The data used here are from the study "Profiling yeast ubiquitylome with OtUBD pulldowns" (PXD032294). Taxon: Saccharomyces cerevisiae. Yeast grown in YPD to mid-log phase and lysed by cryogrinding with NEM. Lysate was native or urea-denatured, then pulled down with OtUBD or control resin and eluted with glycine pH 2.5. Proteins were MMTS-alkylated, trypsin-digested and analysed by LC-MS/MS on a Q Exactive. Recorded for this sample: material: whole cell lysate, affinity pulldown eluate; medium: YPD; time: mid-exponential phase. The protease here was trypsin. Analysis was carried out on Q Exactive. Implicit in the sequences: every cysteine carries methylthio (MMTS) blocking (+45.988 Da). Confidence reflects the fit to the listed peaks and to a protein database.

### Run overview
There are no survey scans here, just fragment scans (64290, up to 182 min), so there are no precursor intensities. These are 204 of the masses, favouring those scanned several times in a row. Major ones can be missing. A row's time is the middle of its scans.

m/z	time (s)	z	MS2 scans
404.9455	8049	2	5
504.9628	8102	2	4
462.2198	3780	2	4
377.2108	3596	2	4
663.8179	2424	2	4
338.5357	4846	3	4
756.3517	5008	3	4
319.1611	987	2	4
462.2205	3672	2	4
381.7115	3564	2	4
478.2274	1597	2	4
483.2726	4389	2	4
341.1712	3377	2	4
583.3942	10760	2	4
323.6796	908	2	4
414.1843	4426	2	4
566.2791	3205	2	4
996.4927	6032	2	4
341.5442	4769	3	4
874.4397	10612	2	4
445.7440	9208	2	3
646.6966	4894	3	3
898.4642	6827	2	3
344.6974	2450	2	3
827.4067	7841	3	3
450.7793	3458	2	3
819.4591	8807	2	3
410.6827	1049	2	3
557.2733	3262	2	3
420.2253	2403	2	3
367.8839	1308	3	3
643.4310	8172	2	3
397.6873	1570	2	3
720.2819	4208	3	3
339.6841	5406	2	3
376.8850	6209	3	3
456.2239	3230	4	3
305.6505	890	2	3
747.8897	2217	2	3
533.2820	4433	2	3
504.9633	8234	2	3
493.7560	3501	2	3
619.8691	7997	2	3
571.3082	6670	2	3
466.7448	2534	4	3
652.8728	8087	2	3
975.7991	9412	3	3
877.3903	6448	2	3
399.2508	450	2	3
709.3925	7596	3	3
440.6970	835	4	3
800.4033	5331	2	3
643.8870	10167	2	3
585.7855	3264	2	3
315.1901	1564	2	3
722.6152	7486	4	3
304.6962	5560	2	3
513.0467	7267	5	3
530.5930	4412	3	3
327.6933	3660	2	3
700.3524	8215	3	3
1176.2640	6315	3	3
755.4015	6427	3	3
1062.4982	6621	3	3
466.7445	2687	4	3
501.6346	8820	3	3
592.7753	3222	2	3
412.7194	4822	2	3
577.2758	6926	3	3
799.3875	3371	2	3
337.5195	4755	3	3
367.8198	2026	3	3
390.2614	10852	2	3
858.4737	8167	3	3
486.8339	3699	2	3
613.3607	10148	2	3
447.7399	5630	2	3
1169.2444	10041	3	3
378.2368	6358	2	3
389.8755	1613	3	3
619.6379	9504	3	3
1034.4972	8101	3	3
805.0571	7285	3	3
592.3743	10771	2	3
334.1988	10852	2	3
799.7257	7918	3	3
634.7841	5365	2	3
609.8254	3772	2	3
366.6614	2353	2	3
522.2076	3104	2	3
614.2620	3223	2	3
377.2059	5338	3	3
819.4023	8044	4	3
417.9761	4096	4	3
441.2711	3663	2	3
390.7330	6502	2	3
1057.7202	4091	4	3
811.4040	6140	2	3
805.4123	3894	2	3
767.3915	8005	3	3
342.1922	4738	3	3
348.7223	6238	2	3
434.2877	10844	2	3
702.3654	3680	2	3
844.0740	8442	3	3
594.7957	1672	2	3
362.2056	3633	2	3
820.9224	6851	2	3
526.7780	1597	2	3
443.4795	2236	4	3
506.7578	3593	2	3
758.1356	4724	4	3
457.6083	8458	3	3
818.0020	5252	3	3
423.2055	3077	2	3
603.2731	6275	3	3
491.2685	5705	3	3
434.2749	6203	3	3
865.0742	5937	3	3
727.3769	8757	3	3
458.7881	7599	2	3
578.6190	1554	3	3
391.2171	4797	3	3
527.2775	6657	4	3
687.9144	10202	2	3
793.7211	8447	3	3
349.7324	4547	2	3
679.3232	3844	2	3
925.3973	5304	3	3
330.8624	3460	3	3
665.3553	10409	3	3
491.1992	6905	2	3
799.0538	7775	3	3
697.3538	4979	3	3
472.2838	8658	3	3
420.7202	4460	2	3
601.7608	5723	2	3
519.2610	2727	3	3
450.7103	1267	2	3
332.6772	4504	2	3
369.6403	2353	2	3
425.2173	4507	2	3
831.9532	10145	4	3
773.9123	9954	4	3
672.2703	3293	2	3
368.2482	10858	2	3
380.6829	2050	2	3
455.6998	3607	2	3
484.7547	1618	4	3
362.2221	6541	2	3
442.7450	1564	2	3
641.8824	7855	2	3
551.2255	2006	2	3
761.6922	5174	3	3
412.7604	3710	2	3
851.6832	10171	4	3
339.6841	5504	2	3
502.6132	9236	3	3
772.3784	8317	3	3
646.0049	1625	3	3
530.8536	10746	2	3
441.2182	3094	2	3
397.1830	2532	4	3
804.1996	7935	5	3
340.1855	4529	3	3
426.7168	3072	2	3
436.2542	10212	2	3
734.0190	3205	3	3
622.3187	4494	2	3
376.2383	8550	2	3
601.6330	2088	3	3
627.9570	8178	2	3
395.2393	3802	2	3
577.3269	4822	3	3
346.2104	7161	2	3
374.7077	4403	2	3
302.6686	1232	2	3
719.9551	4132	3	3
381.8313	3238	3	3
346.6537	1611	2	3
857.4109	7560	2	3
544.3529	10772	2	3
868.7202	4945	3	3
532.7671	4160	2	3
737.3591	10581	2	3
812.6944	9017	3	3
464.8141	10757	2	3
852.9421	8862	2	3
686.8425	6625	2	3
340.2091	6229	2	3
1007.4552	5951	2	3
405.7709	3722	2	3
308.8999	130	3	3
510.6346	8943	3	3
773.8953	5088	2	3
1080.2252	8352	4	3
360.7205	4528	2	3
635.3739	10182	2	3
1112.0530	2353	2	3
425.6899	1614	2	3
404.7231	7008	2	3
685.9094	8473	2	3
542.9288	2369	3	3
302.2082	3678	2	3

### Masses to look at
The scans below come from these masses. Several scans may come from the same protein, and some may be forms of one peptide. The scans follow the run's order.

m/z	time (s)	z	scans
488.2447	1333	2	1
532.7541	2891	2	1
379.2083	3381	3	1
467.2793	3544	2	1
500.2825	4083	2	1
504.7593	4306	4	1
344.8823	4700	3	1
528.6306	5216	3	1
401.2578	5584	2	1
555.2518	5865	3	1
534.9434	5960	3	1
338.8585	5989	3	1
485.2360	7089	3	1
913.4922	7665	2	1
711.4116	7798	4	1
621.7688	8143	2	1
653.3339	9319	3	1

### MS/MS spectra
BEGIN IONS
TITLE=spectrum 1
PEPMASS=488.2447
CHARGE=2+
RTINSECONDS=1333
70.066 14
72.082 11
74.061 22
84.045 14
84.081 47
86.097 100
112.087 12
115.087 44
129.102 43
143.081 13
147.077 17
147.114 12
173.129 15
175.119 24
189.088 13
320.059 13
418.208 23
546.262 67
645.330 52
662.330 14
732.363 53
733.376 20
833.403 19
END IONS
Proposed sequence: AATSVQNER
Estimated confidence: firm, 99%
From: DNA repair and recombination protein RAD52 (RAD52, P06778)
Peak annotations:
y4: 546.26
y6: 732.36
y5: 645.33
a2: 115.09
y1: 175.12
y3: 418.21
Imm-T: 74.06
y7: 833.40
Imm-E-H2O: 84.05
int TS: 189.09
b2: 143.08
Imm-R-NH3: 112.09
Imm-V: 72.08

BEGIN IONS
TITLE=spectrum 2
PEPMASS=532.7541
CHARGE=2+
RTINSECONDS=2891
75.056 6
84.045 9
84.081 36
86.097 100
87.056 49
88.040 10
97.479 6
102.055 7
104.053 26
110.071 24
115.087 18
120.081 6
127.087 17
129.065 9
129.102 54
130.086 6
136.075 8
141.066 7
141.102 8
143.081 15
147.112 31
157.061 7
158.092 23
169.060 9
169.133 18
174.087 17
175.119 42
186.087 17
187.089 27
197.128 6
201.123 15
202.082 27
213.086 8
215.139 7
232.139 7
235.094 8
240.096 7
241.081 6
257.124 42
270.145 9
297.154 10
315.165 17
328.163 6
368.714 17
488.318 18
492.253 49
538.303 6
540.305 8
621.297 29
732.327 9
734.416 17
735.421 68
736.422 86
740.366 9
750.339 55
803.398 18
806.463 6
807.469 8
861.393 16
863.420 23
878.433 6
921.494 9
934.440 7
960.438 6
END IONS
Proposed sequence: NSLEEGPYR
Estimated confidence: firm, 99%
From: tRNA (34-2'-O)-methyltransferase regulator RTT10 (RTT10, Q08924)
Peak annotations:
Imm-L/I: 86.10
y6: 750.34
a1: 87.06
y4: 492.25
y1: 175.12
y5: 621.30
b2: 202.08
y7: 863.42
y1-NH3: 158.09
a2: 174.09
b3: 315.17
b3-H2O: 297.15
y6-H2O: 732.33
Imm-E-H2O: 84.05
Imm-Y: 136.08
Imm-E: 102.06

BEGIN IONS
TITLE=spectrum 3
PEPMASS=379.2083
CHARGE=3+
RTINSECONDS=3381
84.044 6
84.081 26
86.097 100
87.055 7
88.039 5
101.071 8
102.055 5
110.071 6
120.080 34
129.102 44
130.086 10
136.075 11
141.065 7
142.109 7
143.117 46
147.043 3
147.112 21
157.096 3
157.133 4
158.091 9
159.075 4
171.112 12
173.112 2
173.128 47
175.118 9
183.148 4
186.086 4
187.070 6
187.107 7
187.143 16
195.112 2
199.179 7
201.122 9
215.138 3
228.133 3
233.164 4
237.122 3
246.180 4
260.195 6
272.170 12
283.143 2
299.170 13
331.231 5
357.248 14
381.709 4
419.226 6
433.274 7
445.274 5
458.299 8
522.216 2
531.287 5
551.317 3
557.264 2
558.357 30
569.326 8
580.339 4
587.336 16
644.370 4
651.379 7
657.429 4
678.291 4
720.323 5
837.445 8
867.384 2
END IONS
Proposed sequence: NALGEAFGTKK
Estimated confidence: firm, 99%
From: DNA-directed RNA polymerase I subunit RPA49 (RPA49, Q01080)
Peak annotations:
Imm-L/I: 86.10
y1-H2O: 129.10
Imm-F: 120.08
Imm-K-NH3: 84.08
y1: 147.11
b3: 299.17
y1-NH3: 130.09
a2: 158.09
y8: 837.45
y4: 433.27
y6: 651.38
a1: 87.06
y8(2+): 419.23
Imm-E-H2O: 84.04
Imm-E: 102.06
y7-H2O(2+): 381.71
b2: 186.09
y5: 580.34
Probable second peptide in the scan: TVINALK/2 at m/z 379.74, with b2 201.12, y2 260.20, y3 331.23, y4 445.27, y5 558.36, y6 657.43

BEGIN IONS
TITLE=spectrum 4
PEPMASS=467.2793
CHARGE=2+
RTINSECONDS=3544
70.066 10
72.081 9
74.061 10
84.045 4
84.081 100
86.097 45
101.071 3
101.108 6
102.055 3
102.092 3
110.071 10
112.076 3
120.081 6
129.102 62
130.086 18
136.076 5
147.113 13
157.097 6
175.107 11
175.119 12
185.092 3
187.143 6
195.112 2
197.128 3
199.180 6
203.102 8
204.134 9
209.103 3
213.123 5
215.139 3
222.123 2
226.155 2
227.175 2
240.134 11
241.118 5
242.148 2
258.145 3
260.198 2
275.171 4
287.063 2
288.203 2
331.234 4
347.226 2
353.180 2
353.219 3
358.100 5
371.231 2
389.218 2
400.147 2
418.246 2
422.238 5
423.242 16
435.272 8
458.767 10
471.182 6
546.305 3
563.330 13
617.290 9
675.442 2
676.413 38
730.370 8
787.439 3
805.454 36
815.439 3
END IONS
Proposed sequence: KELQFIR
Estimated confidence: firm, 99%
From: DNA-directed RNA polymerase I subunit RPA49 (RPA49, Q01080)
Peak annotations:
Imm-K-NH3: 84.08
Imm-L/I: 86.10
y5: 676.41
y6: 805.45
y4: 563.33
y1: 175.12
b2-H2O: 240.13
precursor-NH3(2+): 458.77
y3: 435.27
Imm-F: 120.08
a1: 101.11
b2-NH3: 241.12
Imm-E-H2O: 84.05
b2: 258.15
Imm-E: 102.06
Imm-Q: 101.07
y4-NH3: 546.31
y6-H2O: 787.44
b3-H2O: 353.22
y3-NH3: 418.25
int LQF: 389.22
b3: 371.23
y2: 288.20

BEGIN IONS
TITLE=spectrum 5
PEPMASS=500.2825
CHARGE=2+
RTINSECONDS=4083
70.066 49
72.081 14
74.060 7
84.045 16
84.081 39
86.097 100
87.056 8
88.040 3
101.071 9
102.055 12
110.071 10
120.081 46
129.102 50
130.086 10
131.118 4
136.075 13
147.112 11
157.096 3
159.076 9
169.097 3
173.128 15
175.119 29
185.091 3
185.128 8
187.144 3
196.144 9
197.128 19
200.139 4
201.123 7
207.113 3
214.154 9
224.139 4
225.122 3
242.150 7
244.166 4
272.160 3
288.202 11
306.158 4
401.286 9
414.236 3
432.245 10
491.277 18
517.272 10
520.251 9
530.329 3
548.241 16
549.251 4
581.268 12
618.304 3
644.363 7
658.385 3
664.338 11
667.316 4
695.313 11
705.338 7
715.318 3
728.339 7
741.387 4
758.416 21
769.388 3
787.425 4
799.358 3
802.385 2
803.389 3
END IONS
Proposed sequence: QLNNELLR
Estimated confidence: firm, 99%
From: Cytoplasmic export protein 1 (CEX1, Q12453)
Peak annotations:
Imm-L/I: 86.10
y1: 175.12
y6: 758.42
precursor-H2O(2+): 491.28
Imm-E-H2O: 84.05
b5-H2O: 581.27
Imm-E: 102.06
y2: 288.20
a1: 101.07
a2: 214.15
y3: 401.29
Imm-N: 87.06
b2: 242.15
b2-H2O: 224.14
y6-NH3: 741.39
b2-NH3: 225.12
y4: 530.33

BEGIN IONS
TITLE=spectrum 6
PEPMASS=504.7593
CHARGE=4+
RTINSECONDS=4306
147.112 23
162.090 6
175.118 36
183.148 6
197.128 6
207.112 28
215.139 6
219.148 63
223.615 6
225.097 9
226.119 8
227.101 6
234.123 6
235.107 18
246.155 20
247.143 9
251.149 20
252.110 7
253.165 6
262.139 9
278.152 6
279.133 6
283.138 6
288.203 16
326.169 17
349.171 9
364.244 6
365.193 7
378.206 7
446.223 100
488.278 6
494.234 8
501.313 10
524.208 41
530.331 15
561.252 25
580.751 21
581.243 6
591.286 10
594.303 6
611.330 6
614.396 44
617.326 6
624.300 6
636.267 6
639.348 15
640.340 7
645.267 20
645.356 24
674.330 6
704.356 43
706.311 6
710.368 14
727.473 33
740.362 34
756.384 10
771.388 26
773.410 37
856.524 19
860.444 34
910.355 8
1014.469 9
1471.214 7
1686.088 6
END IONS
Proposed sequence: HSESGRYDDLEIIRPTK
Estimated confidence: good, 90%
From: ADIPOR-like receptor IZH3 (IZH3, Q07959)
Peak annotations:
y5: 614.40
b9(2+): 524.21
y6: 727.47
y1: 147.11
b10(2+): 580.75
b11(2+): 645.27
y7: 856.52
y4: 501.31
b2: 225.10
y6(2+): 364.24
b11-H2O(2+): 636.27

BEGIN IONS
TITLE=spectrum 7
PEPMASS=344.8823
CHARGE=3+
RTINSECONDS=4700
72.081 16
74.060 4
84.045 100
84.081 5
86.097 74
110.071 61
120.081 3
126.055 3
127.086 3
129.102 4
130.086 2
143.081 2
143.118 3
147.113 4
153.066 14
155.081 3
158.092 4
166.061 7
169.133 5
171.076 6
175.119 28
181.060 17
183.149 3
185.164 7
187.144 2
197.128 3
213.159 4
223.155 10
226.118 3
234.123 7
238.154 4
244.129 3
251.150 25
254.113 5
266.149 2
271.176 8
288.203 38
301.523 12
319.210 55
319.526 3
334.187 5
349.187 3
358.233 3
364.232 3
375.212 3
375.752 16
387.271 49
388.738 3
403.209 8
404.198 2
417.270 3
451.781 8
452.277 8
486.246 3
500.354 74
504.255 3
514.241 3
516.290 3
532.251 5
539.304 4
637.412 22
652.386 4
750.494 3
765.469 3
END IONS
Proposed sequence: LGPLLNHLR
Estimated confidence: firm, 99%
From: Outer spore wall protein 7 (OSW7, P43611)
Peak annotations:
Imm-L/I: 86.10
Imm-H: 110.07
y2: 288.20
y1: 175.12
y2-NH3: 271.18
y5: 652.39
y1-NH3: 158.09
y4: 539.30
y6: 765.47
a2: 143.12

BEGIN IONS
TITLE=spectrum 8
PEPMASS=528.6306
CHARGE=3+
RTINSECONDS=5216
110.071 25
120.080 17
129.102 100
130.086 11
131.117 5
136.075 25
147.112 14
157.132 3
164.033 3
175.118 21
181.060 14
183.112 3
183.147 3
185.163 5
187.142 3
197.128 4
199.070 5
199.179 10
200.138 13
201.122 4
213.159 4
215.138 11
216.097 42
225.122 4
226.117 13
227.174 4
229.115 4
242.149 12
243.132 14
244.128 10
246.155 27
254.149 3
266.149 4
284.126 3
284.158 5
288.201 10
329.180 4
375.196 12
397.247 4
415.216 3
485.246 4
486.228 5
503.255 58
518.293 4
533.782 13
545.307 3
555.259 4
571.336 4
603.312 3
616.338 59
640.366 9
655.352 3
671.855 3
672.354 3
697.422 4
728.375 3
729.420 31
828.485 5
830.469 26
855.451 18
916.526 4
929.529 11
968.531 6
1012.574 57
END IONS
Proposed sequence: SQLDKPSVLLQEAR
Estimated confidence: firm, 99%
From: Proline-rich protein LAS17 (LAS17, Q12446)
Peak annotations:
y5: 616.34
y4: 503.26
y9: 1012.57
b2: 216.10
y6: 729.42
y2: 246.16
y1: 175.12
b8: 855.45
y3: 375.20
int QL: 242.15
int DK: 244.13
int LL-CO: 199.18
b9: 968.53
int VL-CO: 185.16
int PSV: 284.16
y4-NH3: 486.23
y7: 828.49
b2-NH3: 199.07
b3: 329.18
y4-H2O: 485.25
int VL: 213.16
int LL: 227.17
int LD: 229.12
int LD-CO: 201.12
int PSV-H2O: 266.15

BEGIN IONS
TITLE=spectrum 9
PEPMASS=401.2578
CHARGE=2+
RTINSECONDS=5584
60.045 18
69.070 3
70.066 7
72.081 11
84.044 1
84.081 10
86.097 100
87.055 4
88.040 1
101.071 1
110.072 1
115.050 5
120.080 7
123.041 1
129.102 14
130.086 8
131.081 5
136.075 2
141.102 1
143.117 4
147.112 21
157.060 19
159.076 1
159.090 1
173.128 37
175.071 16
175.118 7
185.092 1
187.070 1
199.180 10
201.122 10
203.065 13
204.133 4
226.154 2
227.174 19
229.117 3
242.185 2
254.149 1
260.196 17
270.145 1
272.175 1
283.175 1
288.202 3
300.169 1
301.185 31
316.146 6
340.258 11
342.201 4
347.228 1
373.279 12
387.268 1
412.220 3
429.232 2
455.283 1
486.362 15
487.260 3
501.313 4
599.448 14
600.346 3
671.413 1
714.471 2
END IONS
Proposed sequence: SDILLIK
Estimated confidence: good, 85%
Also possible: SDIIILK - speculative, 15%
These differ only by I and L, which have the same mass.
From: tRNA (34-2'-O)-methyltransferase regulator RTT10 (RTT10, Q08924) (or a close relative)
Peak annotations for the leading candidate:
Imm-L/I: 86.10
y1: 147.11
int IL: 227.17
a1: 60.05
y2: 260.20
a2: 175.07
y4: 486.36
y1-H2O: 129.10
y5: 599.45
b2: 203.07
y3: 373.28
int ILL: 340.26
int IL-CO: 199.18
Imm-K-NH3: 84.08
int DI-CO: 201.12
y1-NH3: 130.09
b3: 316.15
int DIL: 342.20
int DI: 229.12
y6: 714.47
b4: 429.23
y2-H2O: 242.19
Imm-D: 88.04
int DILL: 455.28

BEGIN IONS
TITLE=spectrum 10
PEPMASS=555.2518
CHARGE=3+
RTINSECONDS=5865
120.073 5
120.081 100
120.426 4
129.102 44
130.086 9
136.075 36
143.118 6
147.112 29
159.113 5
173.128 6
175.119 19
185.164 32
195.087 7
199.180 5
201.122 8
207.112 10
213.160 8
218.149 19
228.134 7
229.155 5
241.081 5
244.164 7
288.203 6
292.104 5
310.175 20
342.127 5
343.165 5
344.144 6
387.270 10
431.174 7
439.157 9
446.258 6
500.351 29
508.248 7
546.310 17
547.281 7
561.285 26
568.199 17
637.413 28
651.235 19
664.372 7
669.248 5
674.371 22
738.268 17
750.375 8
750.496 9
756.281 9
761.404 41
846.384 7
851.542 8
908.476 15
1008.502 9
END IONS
Proposed sequence: HGDEETSFSLDDIAK
Estimated confidence: firm, 99%
From: tRNA (34-2'-O)-methyltransferase regulator RTT10 (RTT10, Q08924)
Peak annotations:
Imm-F: 120.08
y1-H2O: 129.10
y7: 761.40
y1: 147.11
y5: 561.29
y6: 674.37
b6-H2O: 651.24
y2: 218.15
b5: 568.20
b7-H2O: 738.27
y8: 908.48
y1-NH3: 130.09
b4: 439.16
b7: 756.28
y2-NH3: 201.12
b2: 195.09
int SLDD: 431.17
int LDD: 344.14
y4: 446.26
b6: 669.25
b3-H2O: 292.10

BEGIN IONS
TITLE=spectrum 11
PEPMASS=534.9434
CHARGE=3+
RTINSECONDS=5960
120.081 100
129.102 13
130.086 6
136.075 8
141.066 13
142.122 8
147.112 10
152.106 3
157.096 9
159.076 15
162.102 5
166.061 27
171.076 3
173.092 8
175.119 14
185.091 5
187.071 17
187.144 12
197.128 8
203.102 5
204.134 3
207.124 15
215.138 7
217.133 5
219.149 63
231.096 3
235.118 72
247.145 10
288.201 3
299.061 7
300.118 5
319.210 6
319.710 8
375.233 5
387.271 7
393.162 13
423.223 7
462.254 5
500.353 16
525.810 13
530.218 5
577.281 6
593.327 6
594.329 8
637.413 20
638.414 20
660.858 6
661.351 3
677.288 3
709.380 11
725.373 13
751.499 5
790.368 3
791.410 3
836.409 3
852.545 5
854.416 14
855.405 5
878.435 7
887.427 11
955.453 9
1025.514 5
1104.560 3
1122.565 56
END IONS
Proposed sequence: FVPHPFSTIDESVK
Estimated confidence: firm, 99%
From: ADIPOR-like receptor IZH3 (IZH3, Q07959)
Peak annotations:
Imm-F: 120.08
a2: 219.15
y10: 1122.57
y1-H2O: 129.10
b6: 725.37
y1: 147.11
b2: 247.15
y8: 878.44
y5: 577.28
y1-NH3: 130.09
y4: 462.25
y9: 1025.51
y7: 791.41
y10-H2O: 1104.56

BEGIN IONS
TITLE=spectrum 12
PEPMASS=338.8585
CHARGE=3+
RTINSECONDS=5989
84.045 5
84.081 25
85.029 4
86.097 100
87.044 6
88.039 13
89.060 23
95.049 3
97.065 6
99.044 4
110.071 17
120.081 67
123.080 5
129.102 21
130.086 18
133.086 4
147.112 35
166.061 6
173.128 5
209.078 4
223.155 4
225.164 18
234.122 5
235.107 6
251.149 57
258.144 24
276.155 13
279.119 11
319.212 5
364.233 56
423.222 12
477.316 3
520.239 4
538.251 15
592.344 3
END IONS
Proposed sequence: IHLLDFEK
Estimated confidence: firm, 99%
From: Outer spore wall protein 7 (OSW7, P43611)
Peak annotations:
Imm-L/I: 86.10
Imm-F: 120.08
b2: 251.15
b3: 364.23
y1: 147.11
Imm-K-NH3: 84.08
y2-H2O: 258.14
y1-H2O: 129.10
y1-NH3: 130.09
Imm-H: 110.07
y4: 538.25
y2: 276.16
Imm-D: 88.04
y3: 423.22
Imm-E-H2O: 84.05
y4-H2O: 520.24
a2: 223.16
b4: 477.32
b5: 592.34

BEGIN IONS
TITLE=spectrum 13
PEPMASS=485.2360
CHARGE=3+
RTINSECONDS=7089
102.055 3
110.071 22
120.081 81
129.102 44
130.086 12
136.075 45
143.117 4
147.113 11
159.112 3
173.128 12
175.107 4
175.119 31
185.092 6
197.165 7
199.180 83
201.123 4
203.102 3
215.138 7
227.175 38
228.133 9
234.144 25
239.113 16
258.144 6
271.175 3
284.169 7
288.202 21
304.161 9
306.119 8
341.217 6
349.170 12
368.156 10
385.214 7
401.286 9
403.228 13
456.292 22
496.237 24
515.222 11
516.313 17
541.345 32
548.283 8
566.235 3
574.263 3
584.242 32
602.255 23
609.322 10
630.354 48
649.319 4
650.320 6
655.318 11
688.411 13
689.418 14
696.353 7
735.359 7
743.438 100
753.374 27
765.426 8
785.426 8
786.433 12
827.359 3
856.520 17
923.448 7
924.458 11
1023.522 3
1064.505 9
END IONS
Proposed sequence: HTEFSVGSLFDSK
Estimated confidence: firm, 99%
From: Outer spore wall protein 7 (OSW7, P43611)
Peak annotations:
Imm-F: 120.08
y1-H2O: 129.10
b5-H2O: 584.24
y7: 753.37
y2: 234.14
y4: 496.24
b5: 602.26
Imm-H: 110.07
b2: 239.11
y1-NH3: 130.09
y3: 349.17
y1: 147.11
b4: 515.22
y5: 609.32
b3: 368.16
y6: 696.35
y7-H2O: 735.36
int GSL: 258.14
a5: 574.26
Imm-E: 102.06
b8-H2O: 827.36

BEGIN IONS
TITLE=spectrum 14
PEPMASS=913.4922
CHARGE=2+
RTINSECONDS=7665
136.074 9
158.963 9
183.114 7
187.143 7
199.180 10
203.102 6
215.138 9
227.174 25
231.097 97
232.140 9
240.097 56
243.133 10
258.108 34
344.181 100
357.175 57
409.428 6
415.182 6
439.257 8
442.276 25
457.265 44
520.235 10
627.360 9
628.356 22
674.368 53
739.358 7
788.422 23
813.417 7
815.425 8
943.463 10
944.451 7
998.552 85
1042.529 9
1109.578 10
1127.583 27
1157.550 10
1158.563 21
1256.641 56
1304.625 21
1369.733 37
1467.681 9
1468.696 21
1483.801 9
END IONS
Proposed sequence: TEILIEEPLNPTTDIK
Estimated confidence: firm, 99%
From: ADIPOR-like receptor IZH3 (IZH3, Q07959)
Peak annotations:
b3: 344.18
b2: 231.10
y9: 998.55
y11: 1256.64
y6: 674.37
b4: 457.27
y12: 1369.73
y10: 1127.58
int IL: 227.17
y7: 788.42
y10-H2O: 1109.58
int IL-CO: 199.18
int EI: 243.13
int EI-CO: 215.14
b4-H2O: 439.26
int PTTD: 415.18
a2: 203.10

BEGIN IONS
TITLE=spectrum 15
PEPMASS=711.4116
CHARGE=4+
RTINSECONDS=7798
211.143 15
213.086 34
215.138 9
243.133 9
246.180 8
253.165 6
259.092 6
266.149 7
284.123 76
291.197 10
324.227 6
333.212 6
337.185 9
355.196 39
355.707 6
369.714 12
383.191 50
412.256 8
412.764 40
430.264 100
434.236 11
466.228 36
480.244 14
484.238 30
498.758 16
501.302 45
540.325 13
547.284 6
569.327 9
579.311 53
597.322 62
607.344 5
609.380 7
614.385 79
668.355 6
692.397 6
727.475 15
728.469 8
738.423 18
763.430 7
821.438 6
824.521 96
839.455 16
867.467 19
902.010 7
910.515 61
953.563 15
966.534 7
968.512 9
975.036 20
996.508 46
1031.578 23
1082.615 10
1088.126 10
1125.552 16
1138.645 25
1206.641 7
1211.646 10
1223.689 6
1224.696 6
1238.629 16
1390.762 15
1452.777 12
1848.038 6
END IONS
Proposed sequence: none found
Some peaks fit a peptide that may have been co-isolated: TGPKALPDAVTIIEPKEEEPILAPSVK/4 at m/z 711.40, with y2 246.18, y3 333.21, y4 430.26, y5 501.30, y6 614.39, y7 727.48, y8 824.52, y9 953.56, y10 1082.62, y11 1211.65

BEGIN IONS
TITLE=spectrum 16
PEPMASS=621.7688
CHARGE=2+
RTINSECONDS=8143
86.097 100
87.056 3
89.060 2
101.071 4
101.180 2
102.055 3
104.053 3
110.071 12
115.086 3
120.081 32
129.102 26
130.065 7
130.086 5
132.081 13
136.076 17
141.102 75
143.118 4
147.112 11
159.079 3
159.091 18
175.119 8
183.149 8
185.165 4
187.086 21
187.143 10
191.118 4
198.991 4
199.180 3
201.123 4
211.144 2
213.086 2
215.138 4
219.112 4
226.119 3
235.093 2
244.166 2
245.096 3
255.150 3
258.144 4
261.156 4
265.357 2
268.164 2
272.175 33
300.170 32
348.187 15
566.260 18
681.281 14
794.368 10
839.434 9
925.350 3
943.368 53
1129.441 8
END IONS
Proposed sequence: LWCLDSMSNK
Estimated confidence: firm, 99%
From: Calcium-transporting ATPase 1 (PMR1, P13586)
Peak annotations:
Imm-L/I: 86.10
y8: 943.37
a2: 272.18
b2: 300.17
y1-H2O: 129.10
y5: 566.26
Imm-W: 159.09
y3: 348.19
y6: 681.28
y1: 147.11
y7: 794.37
y9: 1129.44
y1-NH3: 130.09
y2: 261.16
Imm-N: 87.06
Imm-M: 104.05
y8-H2O: 925.35

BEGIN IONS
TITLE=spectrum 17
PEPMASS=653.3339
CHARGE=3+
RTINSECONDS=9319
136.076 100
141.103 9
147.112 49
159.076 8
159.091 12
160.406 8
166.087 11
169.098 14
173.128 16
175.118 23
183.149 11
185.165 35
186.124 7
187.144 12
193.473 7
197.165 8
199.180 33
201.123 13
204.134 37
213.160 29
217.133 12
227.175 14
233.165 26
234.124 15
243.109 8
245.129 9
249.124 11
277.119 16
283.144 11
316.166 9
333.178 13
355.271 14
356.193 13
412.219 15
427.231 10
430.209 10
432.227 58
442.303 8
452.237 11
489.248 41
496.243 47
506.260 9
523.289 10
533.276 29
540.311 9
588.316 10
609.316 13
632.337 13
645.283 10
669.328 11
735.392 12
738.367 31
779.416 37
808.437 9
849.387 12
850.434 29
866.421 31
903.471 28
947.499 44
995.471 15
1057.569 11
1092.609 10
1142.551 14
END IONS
Proposed sequence: LANQLLYFEQEIYGEK
Estimated confidence: firm, 98%
From: Cytochrome B pre-mRNA-processing protein 2 (CBP2, P03874)
Peak annotations:
Imm-Y: 136.08
y1: 147.11
y4: 496.24
y6: 738.37
y7: 866.42
y8: 995.47
y9: 1142.55
int NQL: 356.19
y3: 333.18
y5: 609.32
y7-NH3: 849.39
b5-NH3: 523.29
b4: 427.23
b5: 540.31

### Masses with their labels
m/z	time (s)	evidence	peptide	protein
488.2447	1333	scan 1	AATSVQNER	RAD52
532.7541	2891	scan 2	NSLEEGPYR	RTT10
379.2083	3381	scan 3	NALGEAFGTKK	RPA49
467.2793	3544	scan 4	KELQFIR	RPA49
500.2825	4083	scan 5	QLNNELLR	CEX1
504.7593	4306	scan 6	HSESGRYDDLEIIRPTK	IZH3
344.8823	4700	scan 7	LGPLLNHLR	OSW7
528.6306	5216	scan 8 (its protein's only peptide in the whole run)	SQLDKPSVLLQEAR	LAS17 (rests on one peptide)
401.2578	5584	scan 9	SDILLIK	RTT10 (or a close relative)
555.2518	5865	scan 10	HGDEETSFSLDDIAK	RTT10
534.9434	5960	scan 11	FVPHPFSTIDESVK	IZH3
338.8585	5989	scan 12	IHLLDFEK	OSW7
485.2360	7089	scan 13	HTEFSVGSLFDSK	OSW7
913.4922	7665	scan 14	TEILIEEPLNPTTDIK	IZH3
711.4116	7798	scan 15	unknown	-
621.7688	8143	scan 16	LWCLDSMSNK	PMR1
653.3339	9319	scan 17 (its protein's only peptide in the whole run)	LANQLLYFEQEIYGEK	CBP2 (rests on one peptide)

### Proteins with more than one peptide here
- Scans 2, 9 and 10: 3 peptides of tRNA (34-2'-O)-methyltransferase regulator RTT10 (RTT10, Q08924). These scans cover residues 306-320, 392-398 and 547-555 of its 1013 residues. 1 of the peptides could also come from a close relative.
- Scans 3 and 4: 2 peptides of DNA-directed RNA polymerase I subunit RPA49 (RPA49, Q01080). These scans cover residues 126-136 and 211-217 of its 415 residues.
- Scans 6, 11 and 14: 3 peptides of ADIPOR-like receptor IZH3 (IZH3, Q07959). These scans cover residues 49-79 and 181-196 of its 543 residues.
- Scans 7, 12 and 13: 3 peptides of Outer spore wall protein 7 (OSW7, P43611). These scans cover residues 41-53, 115-123 and 356-363 of its 510 residues.